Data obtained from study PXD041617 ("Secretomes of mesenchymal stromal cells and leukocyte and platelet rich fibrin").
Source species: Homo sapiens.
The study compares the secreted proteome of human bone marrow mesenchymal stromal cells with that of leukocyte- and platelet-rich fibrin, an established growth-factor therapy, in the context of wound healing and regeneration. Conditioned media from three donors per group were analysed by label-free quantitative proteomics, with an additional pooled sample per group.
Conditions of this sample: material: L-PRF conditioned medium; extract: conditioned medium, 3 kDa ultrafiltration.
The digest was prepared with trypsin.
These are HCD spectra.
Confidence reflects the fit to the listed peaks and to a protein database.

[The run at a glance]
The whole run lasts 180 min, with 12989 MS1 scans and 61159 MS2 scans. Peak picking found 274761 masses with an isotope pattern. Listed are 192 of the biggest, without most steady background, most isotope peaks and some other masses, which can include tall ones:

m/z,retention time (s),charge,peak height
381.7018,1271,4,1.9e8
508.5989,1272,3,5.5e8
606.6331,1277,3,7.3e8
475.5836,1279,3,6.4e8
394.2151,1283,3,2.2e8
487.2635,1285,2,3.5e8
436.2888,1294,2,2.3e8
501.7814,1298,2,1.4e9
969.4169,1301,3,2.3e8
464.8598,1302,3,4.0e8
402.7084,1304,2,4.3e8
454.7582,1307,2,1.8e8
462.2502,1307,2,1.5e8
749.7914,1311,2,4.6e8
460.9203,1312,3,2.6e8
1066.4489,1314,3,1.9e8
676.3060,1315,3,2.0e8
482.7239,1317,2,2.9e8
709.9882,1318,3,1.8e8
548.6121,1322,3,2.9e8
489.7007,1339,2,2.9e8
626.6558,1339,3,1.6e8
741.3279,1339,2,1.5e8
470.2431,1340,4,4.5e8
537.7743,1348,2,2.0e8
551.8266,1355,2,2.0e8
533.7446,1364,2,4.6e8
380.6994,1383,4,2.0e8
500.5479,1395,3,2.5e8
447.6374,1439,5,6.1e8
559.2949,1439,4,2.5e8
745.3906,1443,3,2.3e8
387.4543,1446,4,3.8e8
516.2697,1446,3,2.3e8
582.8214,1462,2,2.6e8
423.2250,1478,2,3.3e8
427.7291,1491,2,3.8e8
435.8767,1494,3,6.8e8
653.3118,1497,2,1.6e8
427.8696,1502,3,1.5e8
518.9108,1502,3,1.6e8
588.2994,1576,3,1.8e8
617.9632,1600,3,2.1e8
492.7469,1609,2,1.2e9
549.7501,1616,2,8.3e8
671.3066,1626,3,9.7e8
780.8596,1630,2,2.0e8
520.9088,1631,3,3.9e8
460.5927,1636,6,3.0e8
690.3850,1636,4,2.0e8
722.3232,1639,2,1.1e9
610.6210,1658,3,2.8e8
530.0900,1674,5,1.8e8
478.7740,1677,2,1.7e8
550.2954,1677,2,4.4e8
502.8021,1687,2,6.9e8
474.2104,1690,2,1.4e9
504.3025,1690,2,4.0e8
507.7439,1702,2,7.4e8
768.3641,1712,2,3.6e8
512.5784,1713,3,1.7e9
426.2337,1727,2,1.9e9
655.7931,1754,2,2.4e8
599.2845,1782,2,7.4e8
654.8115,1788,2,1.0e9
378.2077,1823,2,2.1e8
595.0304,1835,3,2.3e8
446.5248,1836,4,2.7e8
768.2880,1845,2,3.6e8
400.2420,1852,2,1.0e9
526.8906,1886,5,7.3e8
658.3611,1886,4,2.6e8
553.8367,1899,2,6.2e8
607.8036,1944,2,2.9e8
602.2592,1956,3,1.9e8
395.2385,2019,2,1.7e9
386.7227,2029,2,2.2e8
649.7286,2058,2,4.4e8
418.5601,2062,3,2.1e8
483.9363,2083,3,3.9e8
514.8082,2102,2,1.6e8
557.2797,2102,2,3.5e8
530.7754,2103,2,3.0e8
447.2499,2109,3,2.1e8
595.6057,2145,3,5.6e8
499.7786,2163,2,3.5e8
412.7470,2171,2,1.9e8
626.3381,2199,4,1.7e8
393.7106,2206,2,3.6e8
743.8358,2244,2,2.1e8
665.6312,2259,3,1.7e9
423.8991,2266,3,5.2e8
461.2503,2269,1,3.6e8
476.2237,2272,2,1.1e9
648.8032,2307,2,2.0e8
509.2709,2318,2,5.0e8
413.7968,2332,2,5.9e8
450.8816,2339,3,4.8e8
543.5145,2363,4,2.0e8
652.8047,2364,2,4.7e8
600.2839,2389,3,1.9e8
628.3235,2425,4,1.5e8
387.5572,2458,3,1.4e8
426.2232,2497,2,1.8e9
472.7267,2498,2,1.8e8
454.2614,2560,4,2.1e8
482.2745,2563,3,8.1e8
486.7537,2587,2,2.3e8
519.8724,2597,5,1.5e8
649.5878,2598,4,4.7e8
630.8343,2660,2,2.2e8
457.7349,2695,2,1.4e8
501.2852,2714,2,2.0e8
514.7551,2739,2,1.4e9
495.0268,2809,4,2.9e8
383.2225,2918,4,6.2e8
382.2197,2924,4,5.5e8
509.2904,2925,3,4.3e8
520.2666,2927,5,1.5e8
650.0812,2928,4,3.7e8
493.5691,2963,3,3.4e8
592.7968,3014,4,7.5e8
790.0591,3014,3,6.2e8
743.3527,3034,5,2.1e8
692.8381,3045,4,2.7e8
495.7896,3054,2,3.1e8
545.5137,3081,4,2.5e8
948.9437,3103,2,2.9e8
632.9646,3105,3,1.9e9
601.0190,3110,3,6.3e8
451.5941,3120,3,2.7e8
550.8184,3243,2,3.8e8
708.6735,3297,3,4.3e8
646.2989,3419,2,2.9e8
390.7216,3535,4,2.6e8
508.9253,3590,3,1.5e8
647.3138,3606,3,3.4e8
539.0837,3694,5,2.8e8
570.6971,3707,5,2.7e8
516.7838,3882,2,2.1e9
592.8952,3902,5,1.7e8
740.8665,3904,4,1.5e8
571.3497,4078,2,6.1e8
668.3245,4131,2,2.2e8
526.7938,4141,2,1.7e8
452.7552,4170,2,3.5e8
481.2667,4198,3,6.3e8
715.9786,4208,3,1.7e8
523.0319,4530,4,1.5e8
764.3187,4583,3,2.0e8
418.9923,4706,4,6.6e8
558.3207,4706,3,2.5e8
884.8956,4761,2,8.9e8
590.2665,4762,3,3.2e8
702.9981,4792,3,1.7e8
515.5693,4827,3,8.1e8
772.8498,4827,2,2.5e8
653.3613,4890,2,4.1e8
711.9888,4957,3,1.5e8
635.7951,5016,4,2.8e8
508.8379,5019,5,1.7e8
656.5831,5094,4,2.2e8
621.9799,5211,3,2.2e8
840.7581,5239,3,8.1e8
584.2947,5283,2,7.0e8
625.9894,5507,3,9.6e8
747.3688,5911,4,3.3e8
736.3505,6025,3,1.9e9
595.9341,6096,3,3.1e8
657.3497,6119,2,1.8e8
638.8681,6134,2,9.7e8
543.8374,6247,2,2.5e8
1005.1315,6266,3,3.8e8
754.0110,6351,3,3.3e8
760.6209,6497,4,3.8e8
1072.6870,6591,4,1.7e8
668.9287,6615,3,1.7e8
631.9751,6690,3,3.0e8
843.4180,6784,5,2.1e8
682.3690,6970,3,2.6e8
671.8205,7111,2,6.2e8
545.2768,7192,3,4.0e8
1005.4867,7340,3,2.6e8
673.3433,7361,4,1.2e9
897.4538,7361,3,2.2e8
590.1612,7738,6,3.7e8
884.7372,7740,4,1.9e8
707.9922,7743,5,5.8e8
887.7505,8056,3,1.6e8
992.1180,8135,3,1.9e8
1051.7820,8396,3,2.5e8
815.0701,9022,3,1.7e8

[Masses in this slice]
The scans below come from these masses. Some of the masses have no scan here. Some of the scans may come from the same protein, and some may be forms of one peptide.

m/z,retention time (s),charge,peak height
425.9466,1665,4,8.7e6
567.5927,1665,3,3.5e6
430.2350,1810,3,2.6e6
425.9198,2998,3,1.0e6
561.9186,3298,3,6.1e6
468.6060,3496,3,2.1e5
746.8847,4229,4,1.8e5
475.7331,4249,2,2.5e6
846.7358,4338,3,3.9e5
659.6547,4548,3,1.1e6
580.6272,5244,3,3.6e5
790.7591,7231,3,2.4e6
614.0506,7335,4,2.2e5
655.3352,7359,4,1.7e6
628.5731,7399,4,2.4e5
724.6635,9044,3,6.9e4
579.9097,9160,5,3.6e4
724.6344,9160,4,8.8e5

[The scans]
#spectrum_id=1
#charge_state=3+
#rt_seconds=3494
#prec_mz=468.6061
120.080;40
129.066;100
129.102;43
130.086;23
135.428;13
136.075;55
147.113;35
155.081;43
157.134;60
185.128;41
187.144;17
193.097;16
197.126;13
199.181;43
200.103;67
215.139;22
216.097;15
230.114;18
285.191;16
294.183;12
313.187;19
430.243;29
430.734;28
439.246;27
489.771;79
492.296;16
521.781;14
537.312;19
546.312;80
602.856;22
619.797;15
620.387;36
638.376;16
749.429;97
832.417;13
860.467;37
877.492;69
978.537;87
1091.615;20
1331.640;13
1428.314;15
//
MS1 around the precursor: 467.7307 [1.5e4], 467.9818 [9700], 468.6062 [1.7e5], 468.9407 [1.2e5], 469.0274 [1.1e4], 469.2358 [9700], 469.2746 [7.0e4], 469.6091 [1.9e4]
Peptide call: GAALLTQEGRIFK (confidence 99%)
From: Cytidine deaminase (CDA, P32320)
Peak assignments: 147.113 = y1+; 294.183 = y2+; 620.387 = y5+; 749.429 = y6+; 877.492 = y7+; 439.246 = y7++; 978.537 = y8+; 489.771 = y8++; 1091.615 = y9+; 546.312 = y9++; 602.856 = y10++; 638.376 = y11++; 129.066 = b2+; 200.103 = b3+; 313.187 = b4+; 129.102 = y1-H2O+; 130.086 = y1-NH3+; 860.467 = y7-NH3+; 430.243 = y7-H2O++; 430.734 = y7-NH3++; 537.312 = y9-H2O++; 285.191 = a4+; 157.134 = internal AL-CO; 185.128 = internal AL; 187.144 = internal LT-CO; 215.139 = internal LT; 230.114 = internal TQ; 120.080 = imm. F

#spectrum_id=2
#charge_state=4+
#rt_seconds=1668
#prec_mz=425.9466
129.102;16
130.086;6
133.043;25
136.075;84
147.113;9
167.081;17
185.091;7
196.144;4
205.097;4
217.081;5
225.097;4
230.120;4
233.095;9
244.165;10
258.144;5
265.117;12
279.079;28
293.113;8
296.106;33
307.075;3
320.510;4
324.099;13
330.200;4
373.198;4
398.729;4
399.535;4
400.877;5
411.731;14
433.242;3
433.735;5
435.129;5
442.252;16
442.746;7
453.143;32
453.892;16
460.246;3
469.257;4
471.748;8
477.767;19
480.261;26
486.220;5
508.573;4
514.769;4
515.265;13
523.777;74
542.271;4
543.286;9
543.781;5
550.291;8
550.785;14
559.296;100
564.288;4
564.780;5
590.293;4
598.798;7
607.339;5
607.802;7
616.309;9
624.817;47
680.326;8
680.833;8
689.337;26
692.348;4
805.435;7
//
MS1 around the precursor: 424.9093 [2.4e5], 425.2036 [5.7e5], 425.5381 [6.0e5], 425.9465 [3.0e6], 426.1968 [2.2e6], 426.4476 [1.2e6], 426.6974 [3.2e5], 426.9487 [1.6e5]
Peptide call: C[Carbamidomethyl]YEMASHLRRSQY (confidence 99%)
From: Profilin-1 (PFN1, P07737)
Peak assignments: 411.731 = y6++; 480.261 = y7++; 320.510 = y7+++; 523.777 = y8++; 559.296 = y9++; 373.198 = y9+++; 624.817 = y10++; 689.337 = y11++; 324.099 = b2+; 453.143 = b3+; 293.113 = y2-NH3+; 692.348 = y5-NH3+; 805.435 = y6-NH3+; 471.748 = y7-NH3++; 514.769 = y8-H2O++; 515.265 = y8-NH3++; 550.291 = y9-H2O++; 550.785 = y9-NH3++; 680.326 = y11-H2O++; 435.129 = b3-H2O+; 133.043 = a1+; 296.106 = a2+; 225.097 = internal SH; 136.075 = imm. Y; 680.833 = y11-H2O++ M+1

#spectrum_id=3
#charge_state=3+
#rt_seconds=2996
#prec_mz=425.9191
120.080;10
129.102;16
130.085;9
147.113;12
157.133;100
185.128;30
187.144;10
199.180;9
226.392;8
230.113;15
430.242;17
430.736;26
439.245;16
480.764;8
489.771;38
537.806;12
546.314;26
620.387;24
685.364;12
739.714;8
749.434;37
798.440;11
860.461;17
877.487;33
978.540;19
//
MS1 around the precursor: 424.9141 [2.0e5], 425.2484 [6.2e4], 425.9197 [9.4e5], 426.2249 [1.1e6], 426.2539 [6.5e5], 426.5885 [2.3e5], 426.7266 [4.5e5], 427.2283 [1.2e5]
Relative to scan 1, this peptide measures about 128.06 Da lighter. The peaks in common include scan 1's y1+, y5+, y6+, y7+, y7++, y8+, y8++ and y9++. Shifted by that mass: that scan's b4+ to 185.128 (b2+ here).
Peptide call: ALLTQEGRIFK (confidence 99%)
From: Cytidine deaminase (CDA, P32320)
Peak assignments: 147.113 = y1+; 620.387 = y5+; 749.434 = y6+; 877.487 = y7+; 439.245 = y7++; 978.540 = y8+; 489.771 = y8++; 546.314 = y9++; 185.128 = b2+; 129.102 = y1-H2O+; 130.085 = y1-NH3+; 860.461 = y7-NH3+; 430.242 = y7-H2O++; 430.736 = y7-NH3++; 480.764 = y8-H2O++; 157.133 = a2+; 230.113 = internal TQ; 120.080 = imm. F

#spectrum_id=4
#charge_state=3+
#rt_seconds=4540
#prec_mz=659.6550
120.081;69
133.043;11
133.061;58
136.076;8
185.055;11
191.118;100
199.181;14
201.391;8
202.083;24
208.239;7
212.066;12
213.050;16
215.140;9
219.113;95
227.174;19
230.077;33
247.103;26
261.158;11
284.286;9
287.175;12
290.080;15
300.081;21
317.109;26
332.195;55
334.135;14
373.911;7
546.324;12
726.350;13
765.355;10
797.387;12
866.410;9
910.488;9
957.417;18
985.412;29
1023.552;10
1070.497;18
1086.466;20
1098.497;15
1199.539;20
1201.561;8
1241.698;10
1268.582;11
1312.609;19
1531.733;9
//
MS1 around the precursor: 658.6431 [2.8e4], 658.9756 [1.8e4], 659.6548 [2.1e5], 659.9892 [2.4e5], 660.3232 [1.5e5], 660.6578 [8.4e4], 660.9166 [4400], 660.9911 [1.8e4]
Peptide call: AFLLTPRNQEAC[Carbamidomethyl]ELSNN (confidence 90%)
From: Apolipoprotein M (APOM, O95445)
Peak assignments: 133.061 = y1+; 247.103 = y2+; 334.135 = y3+; 219.113 = b2+; 332.195 = b3+; 546.324 = b5+; 230.077 = y2-NH3+; 317.109 = y3-NH3+; 191.118 = a2+; 199.181 = internal LL-CO; 202.083 = internal SN; 215.140 = internal LT; 227.174 = internal LL; 261.158 = internal FL; 290.080 = internal C[Carbamidomethyl]E; 120.081 = imm. F; 133.043 = imm. C(cam)

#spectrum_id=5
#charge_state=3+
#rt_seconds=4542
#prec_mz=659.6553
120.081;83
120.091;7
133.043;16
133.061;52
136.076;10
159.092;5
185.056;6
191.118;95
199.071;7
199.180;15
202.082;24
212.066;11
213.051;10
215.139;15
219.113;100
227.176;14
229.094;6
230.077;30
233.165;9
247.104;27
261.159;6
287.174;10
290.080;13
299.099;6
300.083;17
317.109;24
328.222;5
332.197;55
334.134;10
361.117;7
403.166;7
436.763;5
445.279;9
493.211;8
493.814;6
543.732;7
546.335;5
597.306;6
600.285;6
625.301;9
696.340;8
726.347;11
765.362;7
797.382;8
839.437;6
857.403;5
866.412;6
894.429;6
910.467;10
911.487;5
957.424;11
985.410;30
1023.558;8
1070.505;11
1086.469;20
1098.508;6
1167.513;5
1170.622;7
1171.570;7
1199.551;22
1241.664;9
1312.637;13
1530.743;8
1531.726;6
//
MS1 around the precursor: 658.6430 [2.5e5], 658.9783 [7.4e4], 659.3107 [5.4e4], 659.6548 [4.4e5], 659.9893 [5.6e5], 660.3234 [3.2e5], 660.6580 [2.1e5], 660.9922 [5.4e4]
The same precursor as scan 4 and at about the same time. Shared peaks include scan 4's b2+, b3+, b5+, y1+, y2+ and y3+.
Peptide call: AFLLTPRNQEAC[Carbamidomethyl]ELSNN (confidence 99%)
From: Apolipoprotein M (APOM, O95445)
Peak assignments: 133.061 = y1+; 247.104 = y2+; 334.134 = y3+; 219.113 = b2+; 332.197 = b3+; 445.279 = b4+; 546.335 = b5+; 1170.622 = b10+; 1241.664 = b11+; 1530.743 = b13+; 229.094 = y2-H2O+; 230.077 = y2-NH3+; 317.109 = y3-NH3+; 1023.558 = b9-H2O+; 857.403 = b15-NH3++; 191.118 = a2+; 199.180 = internal LL-CO; 202.082 = internal SN; 215.139 = internal LT; 227.176 = internal LL; 233.165 = internal FL-CO; 261.159 = internal FL; 290.080 = internal C[Carbamidomethyl]E; 328.222 = internal LLT; 361.117 = internal EAC[Carbamidomethyl]; 403.166 = internal C[Carbamidomethyl]EL; 625.301 = internal PRNQE; 696.340 = internal PRNQEA; 120.081 = imm. F; 133.043 = imm. C(cam)

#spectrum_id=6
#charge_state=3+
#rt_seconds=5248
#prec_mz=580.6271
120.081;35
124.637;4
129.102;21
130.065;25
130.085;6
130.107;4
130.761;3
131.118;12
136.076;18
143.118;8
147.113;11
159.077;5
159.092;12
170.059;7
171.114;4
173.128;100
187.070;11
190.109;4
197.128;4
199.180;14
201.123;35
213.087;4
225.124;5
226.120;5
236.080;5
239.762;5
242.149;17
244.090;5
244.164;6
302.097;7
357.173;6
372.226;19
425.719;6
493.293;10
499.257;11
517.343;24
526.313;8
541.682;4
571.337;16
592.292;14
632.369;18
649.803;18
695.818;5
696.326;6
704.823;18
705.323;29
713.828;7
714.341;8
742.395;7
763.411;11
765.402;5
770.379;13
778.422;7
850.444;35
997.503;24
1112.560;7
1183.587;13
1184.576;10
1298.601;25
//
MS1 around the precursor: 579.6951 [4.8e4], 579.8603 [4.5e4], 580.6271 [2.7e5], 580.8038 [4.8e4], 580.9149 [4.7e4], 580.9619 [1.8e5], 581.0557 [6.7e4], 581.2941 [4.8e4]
Peptide call: SLLQDGEFSMDLRTK (confidence 99%)
From: Profilin-1 (PFN1, P07737)
Peak assignments: 147.113 = y1+; 517.343 = y4+; 632.369 = y5+; 763.411 = y6+; 850.444 = y7+; 425.719 = y7++; 997.503 = y8+; 499.257 = y8++; 1183.587 = y10+; 592.292 = y10++; 1298.601 = y11+; 649.803 = y11++; 713.828 = y12++; 770.379 = y13++; 201.123 = b2+; 129.102 = y1-H2O+; 130.085 = y1-NH3+; 704.823 = y12-H2O++; 705.323 = y12-NH3++; 173.128 = a2+; 159.077 = internal GE-CO; 187.070 = internal GE; 242.149 = internal LQ; 244.090 = internal QD; 302.097 = internal DGE; 357.173 = internal LQD; 120.081 = imm. F; 130.107 = y1-H2O+ M+1

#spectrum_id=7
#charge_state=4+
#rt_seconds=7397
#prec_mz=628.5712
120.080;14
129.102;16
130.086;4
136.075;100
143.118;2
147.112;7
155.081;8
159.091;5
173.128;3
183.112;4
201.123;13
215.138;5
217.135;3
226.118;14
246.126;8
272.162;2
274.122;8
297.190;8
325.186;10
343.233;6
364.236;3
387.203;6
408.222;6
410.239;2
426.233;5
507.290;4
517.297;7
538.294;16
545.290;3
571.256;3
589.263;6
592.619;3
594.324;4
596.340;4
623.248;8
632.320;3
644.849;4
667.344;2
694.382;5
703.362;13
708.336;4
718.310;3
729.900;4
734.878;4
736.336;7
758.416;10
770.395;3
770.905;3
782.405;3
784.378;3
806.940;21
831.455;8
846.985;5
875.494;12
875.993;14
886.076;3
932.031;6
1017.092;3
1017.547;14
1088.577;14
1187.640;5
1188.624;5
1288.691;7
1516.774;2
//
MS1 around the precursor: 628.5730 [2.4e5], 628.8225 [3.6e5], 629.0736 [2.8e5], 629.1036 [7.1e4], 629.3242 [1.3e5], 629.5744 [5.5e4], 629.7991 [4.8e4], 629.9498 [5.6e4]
Peptide call: C[Carbamidomethyl]LISDFYPGAVTVAWKADSSPVK (confidence 99%)
From: Immunoglobulin lambda constant 2 (IGLC2, P0DOY2) (or a close relative)
Peak assignments: 147.112 = y1+; 343.233 = y3+; 517.297 = y5+; 632.320 = y6+; 703.362 = y7+; 831.455 = y8+; 1017.547 = y9+; 1088.577 = y10+; 1187.640 = y11+; 594.324 = y11++; 1288.691 = y12+; 644.849 = y12++; 694.382 = y13++; 729.900 = y14++; 758.416 = y15++; 806.940 = y16++; 538.294 = y16+++; 274.122 = b2+; 387.203 = b3+; 589.263 = b5+; 736.336 = b6+; 129.102 = y1-H2O+; 130.086 = y1-NH3+; 571.256 = b5-H2O+; 246.126 = a2+; 708.336 = a6+; 155.081 = internal PG; 173.128 = internal IS-CO; 183.112 = internal IS-H2O; 201.123 = internal IS; 226.118 = internal PGA; 272.162 = internal AVT; 325.186 = internal PGAV; 426.233 = internal PGAVT; 120.080 = imm. F; 136.075 = imm. Y; 159.091 = imm. W

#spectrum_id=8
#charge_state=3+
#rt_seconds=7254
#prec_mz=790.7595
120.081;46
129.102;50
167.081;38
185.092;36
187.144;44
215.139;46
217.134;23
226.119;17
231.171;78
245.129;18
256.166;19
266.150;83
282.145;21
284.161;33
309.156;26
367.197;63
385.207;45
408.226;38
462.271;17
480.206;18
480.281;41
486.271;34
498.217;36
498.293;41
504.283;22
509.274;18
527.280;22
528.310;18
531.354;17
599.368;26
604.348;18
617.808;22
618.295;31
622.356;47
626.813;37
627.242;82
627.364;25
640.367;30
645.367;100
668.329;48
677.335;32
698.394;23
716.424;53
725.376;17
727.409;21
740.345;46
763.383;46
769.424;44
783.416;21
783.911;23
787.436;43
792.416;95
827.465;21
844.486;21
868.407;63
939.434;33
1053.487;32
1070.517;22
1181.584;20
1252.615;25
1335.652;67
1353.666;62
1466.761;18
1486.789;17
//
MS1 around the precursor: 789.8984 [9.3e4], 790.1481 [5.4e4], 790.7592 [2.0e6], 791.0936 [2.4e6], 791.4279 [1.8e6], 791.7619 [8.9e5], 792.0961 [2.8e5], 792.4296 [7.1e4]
Peptide call: AAPSVTLFPPSSEELQANKATLV (confidence 90%)
From: Immunoglobulin lambda constant 2 (IGLC2, P0DOY2) (or a close relative)
Peak assignments: 231.171 = y2+; 531.354 = y5+; 716.424 = y7+; 844.486 = y8+; 1486.789 = y14+; 792.416 = y15++; 527.280 = b6+; 640.367 = b7+; 787.436 = b8+; 827.465 = y8-NH3+; 783.416 = y15-H2O++; 783.911 = y15-NH3++; 309.156 = b4-H2O+; 408.226 = b5-H2O+; 509.274 = b6-H2O+; 622.356 = b7-H2O+; 769.424 = b8-H2O+; 266.150 = internal PSV-H2O; 282.145 = internal PPS; 284.161 = internal PSV; 385.207 = internal PSVT; 498.217 = internal PPSSE; 498.293 = internal PSVTL; 120.081 = imm. F

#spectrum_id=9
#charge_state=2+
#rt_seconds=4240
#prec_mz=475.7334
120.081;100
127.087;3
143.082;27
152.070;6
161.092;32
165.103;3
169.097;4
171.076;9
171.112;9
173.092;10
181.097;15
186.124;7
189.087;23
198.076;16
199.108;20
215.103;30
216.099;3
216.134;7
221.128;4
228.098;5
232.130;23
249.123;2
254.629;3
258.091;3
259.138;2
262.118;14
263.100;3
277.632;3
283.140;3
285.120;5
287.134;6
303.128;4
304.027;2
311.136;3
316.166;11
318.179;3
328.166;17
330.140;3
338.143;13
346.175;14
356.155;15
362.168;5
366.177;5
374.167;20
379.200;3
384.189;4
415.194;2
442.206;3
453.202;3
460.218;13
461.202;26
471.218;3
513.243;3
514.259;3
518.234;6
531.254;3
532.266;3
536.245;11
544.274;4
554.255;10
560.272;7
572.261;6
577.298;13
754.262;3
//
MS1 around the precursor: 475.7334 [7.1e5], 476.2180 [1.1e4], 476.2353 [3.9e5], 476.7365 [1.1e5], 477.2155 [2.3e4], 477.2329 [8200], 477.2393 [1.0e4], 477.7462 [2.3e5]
Peptide call: STGGAPTFNV (confidence 99%)
From: Profilin-1 (PFN1, P07737)
Peak assignments: 232.130 = y2+; 379.200 = y3+; 577.298 = y5+; 189.087 = b2+; 303.128 = b4+; 374.167 = b5+; 471.218 = b6+; 572.261 = b7+; 215.103 = y2-NH3+; 362.168 = y3-NH3+; 560.272 = y5-NH3+; 171.076 = b2-H2O+; 228.098 = b3-H2O+; 285.120 = b4-H2O+; 356.155 = b5-H2O+; 453.202 = b6-H2O+; 554.255 = b7-H2O+; 161.092 = a2+; 346.175 = a5+; 544.274 = a7+; 169.097 = internal AP; 171.112 = internal PT-CO; 181.097 = internal PT-H2O; 199.108 = internal PT; 216.099 = internal TGG; 221.128 = internal TF-CO; 249.123 = internal TF; 262.118 = internal FN; 283.140 = internal GGAP; 287.134 = internal TGGA; 460.218 = internal PTFN; 120.081 = imm. F

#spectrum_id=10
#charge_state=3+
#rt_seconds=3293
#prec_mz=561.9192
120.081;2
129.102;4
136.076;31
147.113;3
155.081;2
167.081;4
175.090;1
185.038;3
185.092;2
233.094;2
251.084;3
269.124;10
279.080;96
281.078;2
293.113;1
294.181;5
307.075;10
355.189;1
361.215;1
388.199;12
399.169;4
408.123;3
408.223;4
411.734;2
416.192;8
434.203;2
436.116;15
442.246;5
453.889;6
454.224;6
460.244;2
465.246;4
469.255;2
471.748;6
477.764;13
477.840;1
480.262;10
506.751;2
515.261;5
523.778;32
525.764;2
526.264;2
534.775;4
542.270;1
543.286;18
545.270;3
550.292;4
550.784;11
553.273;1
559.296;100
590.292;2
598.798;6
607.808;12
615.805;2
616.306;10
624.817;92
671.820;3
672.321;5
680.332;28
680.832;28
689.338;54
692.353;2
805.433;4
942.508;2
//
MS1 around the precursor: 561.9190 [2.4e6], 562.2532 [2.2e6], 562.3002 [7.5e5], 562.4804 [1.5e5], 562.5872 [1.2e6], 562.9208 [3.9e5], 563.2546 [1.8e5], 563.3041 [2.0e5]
Peptide call: no confident match

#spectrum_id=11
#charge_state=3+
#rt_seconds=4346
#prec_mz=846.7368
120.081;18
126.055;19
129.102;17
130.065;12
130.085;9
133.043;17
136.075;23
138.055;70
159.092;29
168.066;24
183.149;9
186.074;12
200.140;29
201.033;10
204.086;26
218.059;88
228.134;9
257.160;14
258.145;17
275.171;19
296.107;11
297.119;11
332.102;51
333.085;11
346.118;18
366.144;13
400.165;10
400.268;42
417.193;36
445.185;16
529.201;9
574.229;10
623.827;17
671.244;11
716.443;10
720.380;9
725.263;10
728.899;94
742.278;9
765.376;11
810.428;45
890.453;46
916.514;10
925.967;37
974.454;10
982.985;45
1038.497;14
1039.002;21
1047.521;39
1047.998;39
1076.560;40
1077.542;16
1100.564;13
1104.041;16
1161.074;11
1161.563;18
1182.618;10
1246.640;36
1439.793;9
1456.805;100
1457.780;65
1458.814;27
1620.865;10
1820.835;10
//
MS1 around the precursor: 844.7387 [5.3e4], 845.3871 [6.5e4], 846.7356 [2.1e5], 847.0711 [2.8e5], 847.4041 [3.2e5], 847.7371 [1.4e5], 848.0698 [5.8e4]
Peptide call: GC[Carbamidomethyl]NIENAC[Carbamidomethyl]YPLGIC[Carbamidomethyl]AERTAIQK (confidence 99%)
From: Cytidine deaminase (CDA, P32320)
Peak assignments: 275.171 = y2+; 716.443 = y6+; 916.514 = y8+; 1076.560 = y9+; 1246.640 = y11+; 623.827 = y11++; 1456.805 = y13+; 728.899 = y13++; 810.428 = y14++; 890.453 = y15++; 925.967 = y16++; 982.985 = y17++; 1047.521 = y18++; 1104.041 = y19++; 1161.074 = y20++; 218.059 = b2+; 332.102 = b3+; 445.185 = b4+; 574.229 = b5+; 129.102 = y1-H2O+; 130.085 = y1-NH3+; 257.160 = y2-H2O+; 258.145 = y2-NH3+; 1439.793 = y13-NH3+; 720.380 = y13-NH3++; 1038.497 = y18-H2O++; 1039.002 = y18-NH3++; 671.244 = b6-NH3+; 742.278 = b7-NH3+; 417.193 = a4+; 200.140 = internal NI-CO; 228.134 = internal NI; 346.118 = internal NAC[Carbamidomethyl]; 133.043 = imm. C(cam); 136.075 = imm. Y

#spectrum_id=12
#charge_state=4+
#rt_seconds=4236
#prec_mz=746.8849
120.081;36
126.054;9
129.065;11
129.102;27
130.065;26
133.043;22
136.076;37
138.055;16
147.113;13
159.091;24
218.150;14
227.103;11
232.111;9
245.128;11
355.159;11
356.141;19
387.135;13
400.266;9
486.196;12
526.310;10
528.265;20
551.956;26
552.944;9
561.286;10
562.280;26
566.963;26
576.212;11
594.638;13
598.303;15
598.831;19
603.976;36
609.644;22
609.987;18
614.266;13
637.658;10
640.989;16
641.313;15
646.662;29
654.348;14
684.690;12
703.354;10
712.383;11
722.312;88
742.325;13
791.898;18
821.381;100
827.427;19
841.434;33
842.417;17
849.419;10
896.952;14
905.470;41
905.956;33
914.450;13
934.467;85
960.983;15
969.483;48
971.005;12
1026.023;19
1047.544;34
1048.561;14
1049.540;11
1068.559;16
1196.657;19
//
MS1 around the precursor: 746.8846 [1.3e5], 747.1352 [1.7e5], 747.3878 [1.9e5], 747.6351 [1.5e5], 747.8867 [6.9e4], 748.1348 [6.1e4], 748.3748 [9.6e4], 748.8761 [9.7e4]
Peptide call: [Acetyl]-AQKRPAC[Carbamidomethyl]TLKPEC[Carbamidomethyl]VQQLLVC[Carbamidomethyl]SQEAK (confidence 98%)
From: Cytidine deaminase (CDA, P32320)
Peak assignments: 147.113 = y1+; 218.150 = y2+; 562.280 = y5+; 722.312 = y6+; 821.381 = y7+; 934.467 = y8+; 1047.544 = y9+; 526.310 = b4+; 1068.559 = b9+; 1196.657 = b10+; 598.831 = b10++; 791.898 = b13++; 528.265 = b13+++; 841.434 = b14++; 561.286 = b14+++; 905.470 = b15++; 603.976 = b15+++; 969.483 = b16++; 646.662 = b16+++; 1026.023 = b17++; 129.102 = y1-H2O+; 896.952 = b15-NH3++; 960.983 = b16-NH3++; 227.103 = internal PE; 387.135 = internal PEC[Carbamidomethyl]; 133.043 = imm. C(cam)

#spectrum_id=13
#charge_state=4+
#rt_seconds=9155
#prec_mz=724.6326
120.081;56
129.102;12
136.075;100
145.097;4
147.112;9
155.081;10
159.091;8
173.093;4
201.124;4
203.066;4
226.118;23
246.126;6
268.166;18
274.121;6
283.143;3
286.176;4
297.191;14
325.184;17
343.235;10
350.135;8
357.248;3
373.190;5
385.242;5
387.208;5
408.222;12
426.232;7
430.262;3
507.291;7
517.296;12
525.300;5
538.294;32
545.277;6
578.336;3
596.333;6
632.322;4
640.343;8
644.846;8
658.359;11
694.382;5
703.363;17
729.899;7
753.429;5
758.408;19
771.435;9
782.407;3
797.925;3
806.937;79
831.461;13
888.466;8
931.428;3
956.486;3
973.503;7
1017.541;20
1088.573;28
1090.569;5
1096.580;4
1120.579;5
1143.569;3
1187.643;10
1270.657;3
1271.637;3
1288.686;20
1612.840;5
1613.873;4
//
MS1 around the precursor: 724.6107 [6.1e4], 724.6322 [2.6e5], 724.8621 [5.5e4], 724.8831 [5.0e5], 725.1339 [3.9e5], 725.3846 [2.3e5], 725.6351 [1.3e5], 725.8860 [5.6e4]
Relative to scan 7, the neutral mass is about 384.25 Da heavier. The peaks in common include scan 7's y11+, y12+, y12++, y13++, y14++, y15++, y16++ and y16+++. Moved by the same mass: that scan's b2+ to 658.359 (b6+ here), b3+ to 771.435 (b7+ here), b5+ to 973.503 (b9+ here), b6+ to 1120.579 (b10+ here).
Peptide call: ATLVC[Carbamidomethyl]LISDFYPGAVTVAWKADSSPVK (confidence 99%)
From: Immunoglobulin lambda constant 2 (IGLC2, P0DOY2) (or a close relative)
Peak assignments: 147.112 = y1+; 343.235 = y3+; 430.262 = y4+; 517.296 = y5+; 632.322 = y6+; 703.363 = y7+; 831.461 = y8+; 1017.541 = y9+; 1088.573 = y10+; 1187.643 = y11+; 1288.686 = y12+; 644.846 = y12++; 694.382 = y13++; 729.899 = y14++; 758.408 = y15++; 1612.840 = y16+; 806.937 = y16++; 538.294 = y16+++; 888.466 = y17++; 173.093 = b2+; 286.176 = b3+; 385.242 = b4+; 545.277 = b5+; 658.359 = b6+; 771.435 = b7+; 973.503 = b9+; 1120.579 = b10+; 129.102 = y1-H2O+; 1270.657 = y12-H2O+; 797.925 = y16-H2O++; 155.081 = b2-H2O+; 268.166 = b3-H2O+; 640.343 = b6-H2O+; 753.429 = b7-H2O+; 145.097 = a2+; 357.248 = a4+; 201.124 = internal IS; 203.066 = internal SD; 226.118 = internal PGA; 246.126 = internal C[Carbamidomethyl]L-CO; 274.121 = internal C[Carbamidomethyl]L; 325.184 = internal PGAV; 350.135 = internal SDF; 373.190 = internal LVC[Carbamidomethyl]; 387.208 = internal C[Carbamidomethyl]LI; 426.232 = internal PGAVT; 525.300 = internal PGAVTV; 120.081 = imm. F; 136.075 = imm. Y; 159.091 = imm. W

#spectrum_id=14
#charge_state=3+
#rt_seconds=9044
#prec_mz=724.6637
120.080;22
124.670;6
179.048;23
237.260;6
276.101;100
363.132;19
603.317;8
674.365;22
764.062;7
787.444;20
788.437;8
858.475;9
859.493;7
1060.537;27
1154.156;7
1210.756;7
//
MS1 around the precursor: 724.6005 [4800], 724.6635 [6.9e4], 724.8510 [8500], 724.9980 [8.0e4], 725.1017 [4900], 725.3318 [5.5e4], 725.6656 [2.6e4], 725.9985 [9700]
Peptide call: DFRAIAIASDMQDDFISPC[Carbamidomethyl] (confidence 90%)
From: Cytidine deaminase (CDA, P32320)
Peak assignments: 179.048 = y1+; 276.101 = y2+; 363.132 = y3+; 603.317 = b5+; 674.365 = b6+; 787.444 = b7+; 858.475 = b8+; 1060.537 = b10+; 120.080 = imm. F

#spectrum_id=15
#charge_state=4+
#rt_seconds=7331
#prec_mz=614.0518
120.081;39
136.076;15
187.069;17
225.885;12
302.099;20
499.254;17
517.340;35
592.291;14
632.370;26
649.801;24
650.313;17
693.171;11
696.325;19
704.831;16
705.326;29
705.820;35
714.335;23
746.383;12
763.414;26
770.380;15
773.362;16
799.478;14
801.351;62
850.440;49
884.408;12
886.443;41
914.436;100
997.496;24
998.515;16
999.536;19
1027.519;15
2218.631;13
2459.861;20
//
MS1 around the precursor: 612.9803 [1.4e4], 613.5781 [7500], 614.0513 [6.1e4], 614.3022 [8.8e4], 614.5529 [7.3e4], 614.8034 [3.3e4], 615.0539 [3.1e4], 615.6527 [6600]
Against scan 6, this peptide measures about 713.32 Da heavier. Shared peaks include that scan's y5+, y6+, y7+, y8+, y8++, y10++, y11++ and y13++. Shifted by that mass: that scan's b2+ to 914.436 (b8+ here).
Peptide call: C[Pyro-carbamidomethyl]SVIRDSLLQDGEFSMDLRTK (confidence 65%)
From: Profilin-1 (PFN1, P07737), if the peptide is right
Peak assignments: 517.340 = y4+; 632.370 = y5+; 763.414 = y6+; 850.440 = y7+; 997.496 = y8+; 499.254 = y8++; 592.291 = y10++; 649.801 = y11++; 770.380 = y13++; 801.351 = b7+; 914.436 = b8+; 1027.519 = b9+; 746.383 = y6-NH3+; 704.831 = y12-H2O++; 705.326 = y12-NH3++; 773.362 = a7+; 886.443 = a8+; 187.069 = internal GE; 302.099 = internal DGE; 120.081 = imm. F

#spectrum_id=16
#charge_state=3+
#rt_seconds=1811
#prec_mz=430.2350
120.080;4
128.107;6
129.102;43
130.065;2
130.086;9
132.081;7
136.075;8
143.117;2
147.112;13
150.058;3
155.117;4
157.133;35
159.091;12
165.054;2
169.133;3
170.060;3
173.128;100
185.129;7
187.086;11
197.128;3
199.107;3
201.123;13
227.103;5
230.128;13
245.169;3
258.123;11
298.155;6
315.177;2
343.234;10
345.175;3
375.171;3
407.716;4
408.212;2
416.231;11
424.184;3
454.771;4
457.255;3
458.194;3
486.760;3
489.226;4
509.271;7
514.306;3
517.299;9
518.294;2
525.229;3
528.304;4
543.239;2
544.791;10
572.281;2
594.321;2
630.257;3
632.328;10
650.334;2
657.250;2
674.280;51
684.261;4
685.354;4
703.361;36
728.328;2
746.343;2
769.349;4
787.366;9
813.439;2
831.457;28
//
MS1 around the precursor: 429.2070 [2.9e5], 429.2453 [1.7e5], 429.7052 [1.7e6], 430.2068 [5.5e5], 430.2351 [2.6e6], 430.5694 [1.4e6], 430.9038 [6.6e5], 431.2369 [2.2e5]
Relative to scan 7, the neutral mass is about 1222.57 Da lighter. Recurring here: that scan's y1+, y3+, y5+, y6+, y7+, y8+ and y11++.
Peptide call: TVAWKADSSPVK (confidence 99%)
From: Immunoglobulin lambda constant 2 (IGLC2, P0DOY2) (or a close relative)
Peak assignments: 147.112 = y1+; 343.234 = y3+; 517.299 = y5+; 632.328 = y6+; 703.361 = y7+; 831.457 = y8+; 416.231 = y8++; 509.271 = y9++; 544.791 = y10++; 594.321 = y11++; 201.123 = b2+; 129.102 = y1-H2O+; 130.086 = y1-NH3+; 685.354 = y7-H2O+; 813.439 = y8-H2O+; 407.716 = y8-NH3++; 173.128 = a2+; 169.133 = internal PV-CO; 197.128 = internal PV; 230.128 = internal AW-CO; 258.123 = internal AW; 457.255 = internal AWKA; 159.091 = imm. W

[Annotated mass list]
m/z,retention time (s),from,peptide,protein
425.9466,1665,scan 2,C[Carbamidomethyl]YEMASHLRRSQY,PFN1
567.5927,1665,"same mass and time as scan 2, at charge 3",C[Carbamidomethyl]YEMASHLRRSQY,PFN1
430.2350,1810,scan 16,TVAWKADSSPVK,IGLC2 (or a close relative)
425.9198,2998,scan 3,ALLTQEGRIFK,CDA
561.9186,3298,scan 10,unassigned,-
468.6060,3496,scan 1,GAALLTQEGRIFK,CDA
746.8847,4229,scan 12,[Acetyl]-AQKRPAC[Carbamidomethyl]TLKPEC[Carbamidomethyl]VQQLLVC[Carbamidomethyl]SQEAK,CDA
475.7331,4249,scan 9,STGGAPTFNV,PFN1
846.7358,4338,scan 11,GC[Carbamidomethyl]NIENAC[Carbamidomethyl]YPLGIC[Carbamidomethyl]AERTAIQK,CDA
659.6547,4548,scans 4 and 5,AFLLTPRNQEAC[Carbamidomethyl]ELSNN,APOM
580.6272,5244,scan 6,SLLQDGEFSMDLRTK,PFN1
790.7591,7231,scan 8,AAPSVTLFPPSSEELQANKATLV,IGLC2 (or a close relative)
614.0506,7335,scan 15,C[Pyro-carbamidomethyl]SVIRDSLLQDGEFSMDLRTK (uncertain),"PFN1, if the peptide is right"
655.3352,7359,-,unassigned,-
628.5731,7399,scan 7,C[Carbamidomethyl]LISDFYPGAVTVAWKADSSPVK,IGLC2 (or a close relative)
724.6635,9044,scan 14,DFRAIAIASDMQDDFISPC[Carbamidomethyl],CDA
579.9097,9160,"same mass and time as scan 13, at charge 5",ATLVC[Carbamidomethyl]LISDFYPGAVTVAWKADSSPVK,IGLC2 (or a close relative)
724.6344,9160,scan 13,ATLVC[Carbamidomethyl]LISDFYPGAVTVAWKADSSPVK,IGLC2 (or a close relative)

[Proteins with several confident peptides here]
- Scans 1, 3, 11, 12 and 14: 5 peptides of Cytidine deaminase (CDA, P32320). These scans cover residues 2-26, 39-73 and 81-99 of its 146 residues.
- Scans 2, 6 and 9: 3 peptides of Profilin-1 (PFN1, P07737). These scans cover residues 77-101 and 128-140 of its 140 residues. Scan 15 may belong here too.
- Scans 7, 8, 13 and 16: 4 peptides of Immunoglobulin lambda constant 2 (IGLC2, P0DOY2). These scans cover residues 5-50 of its 106 residues. Each could also come from a close relative.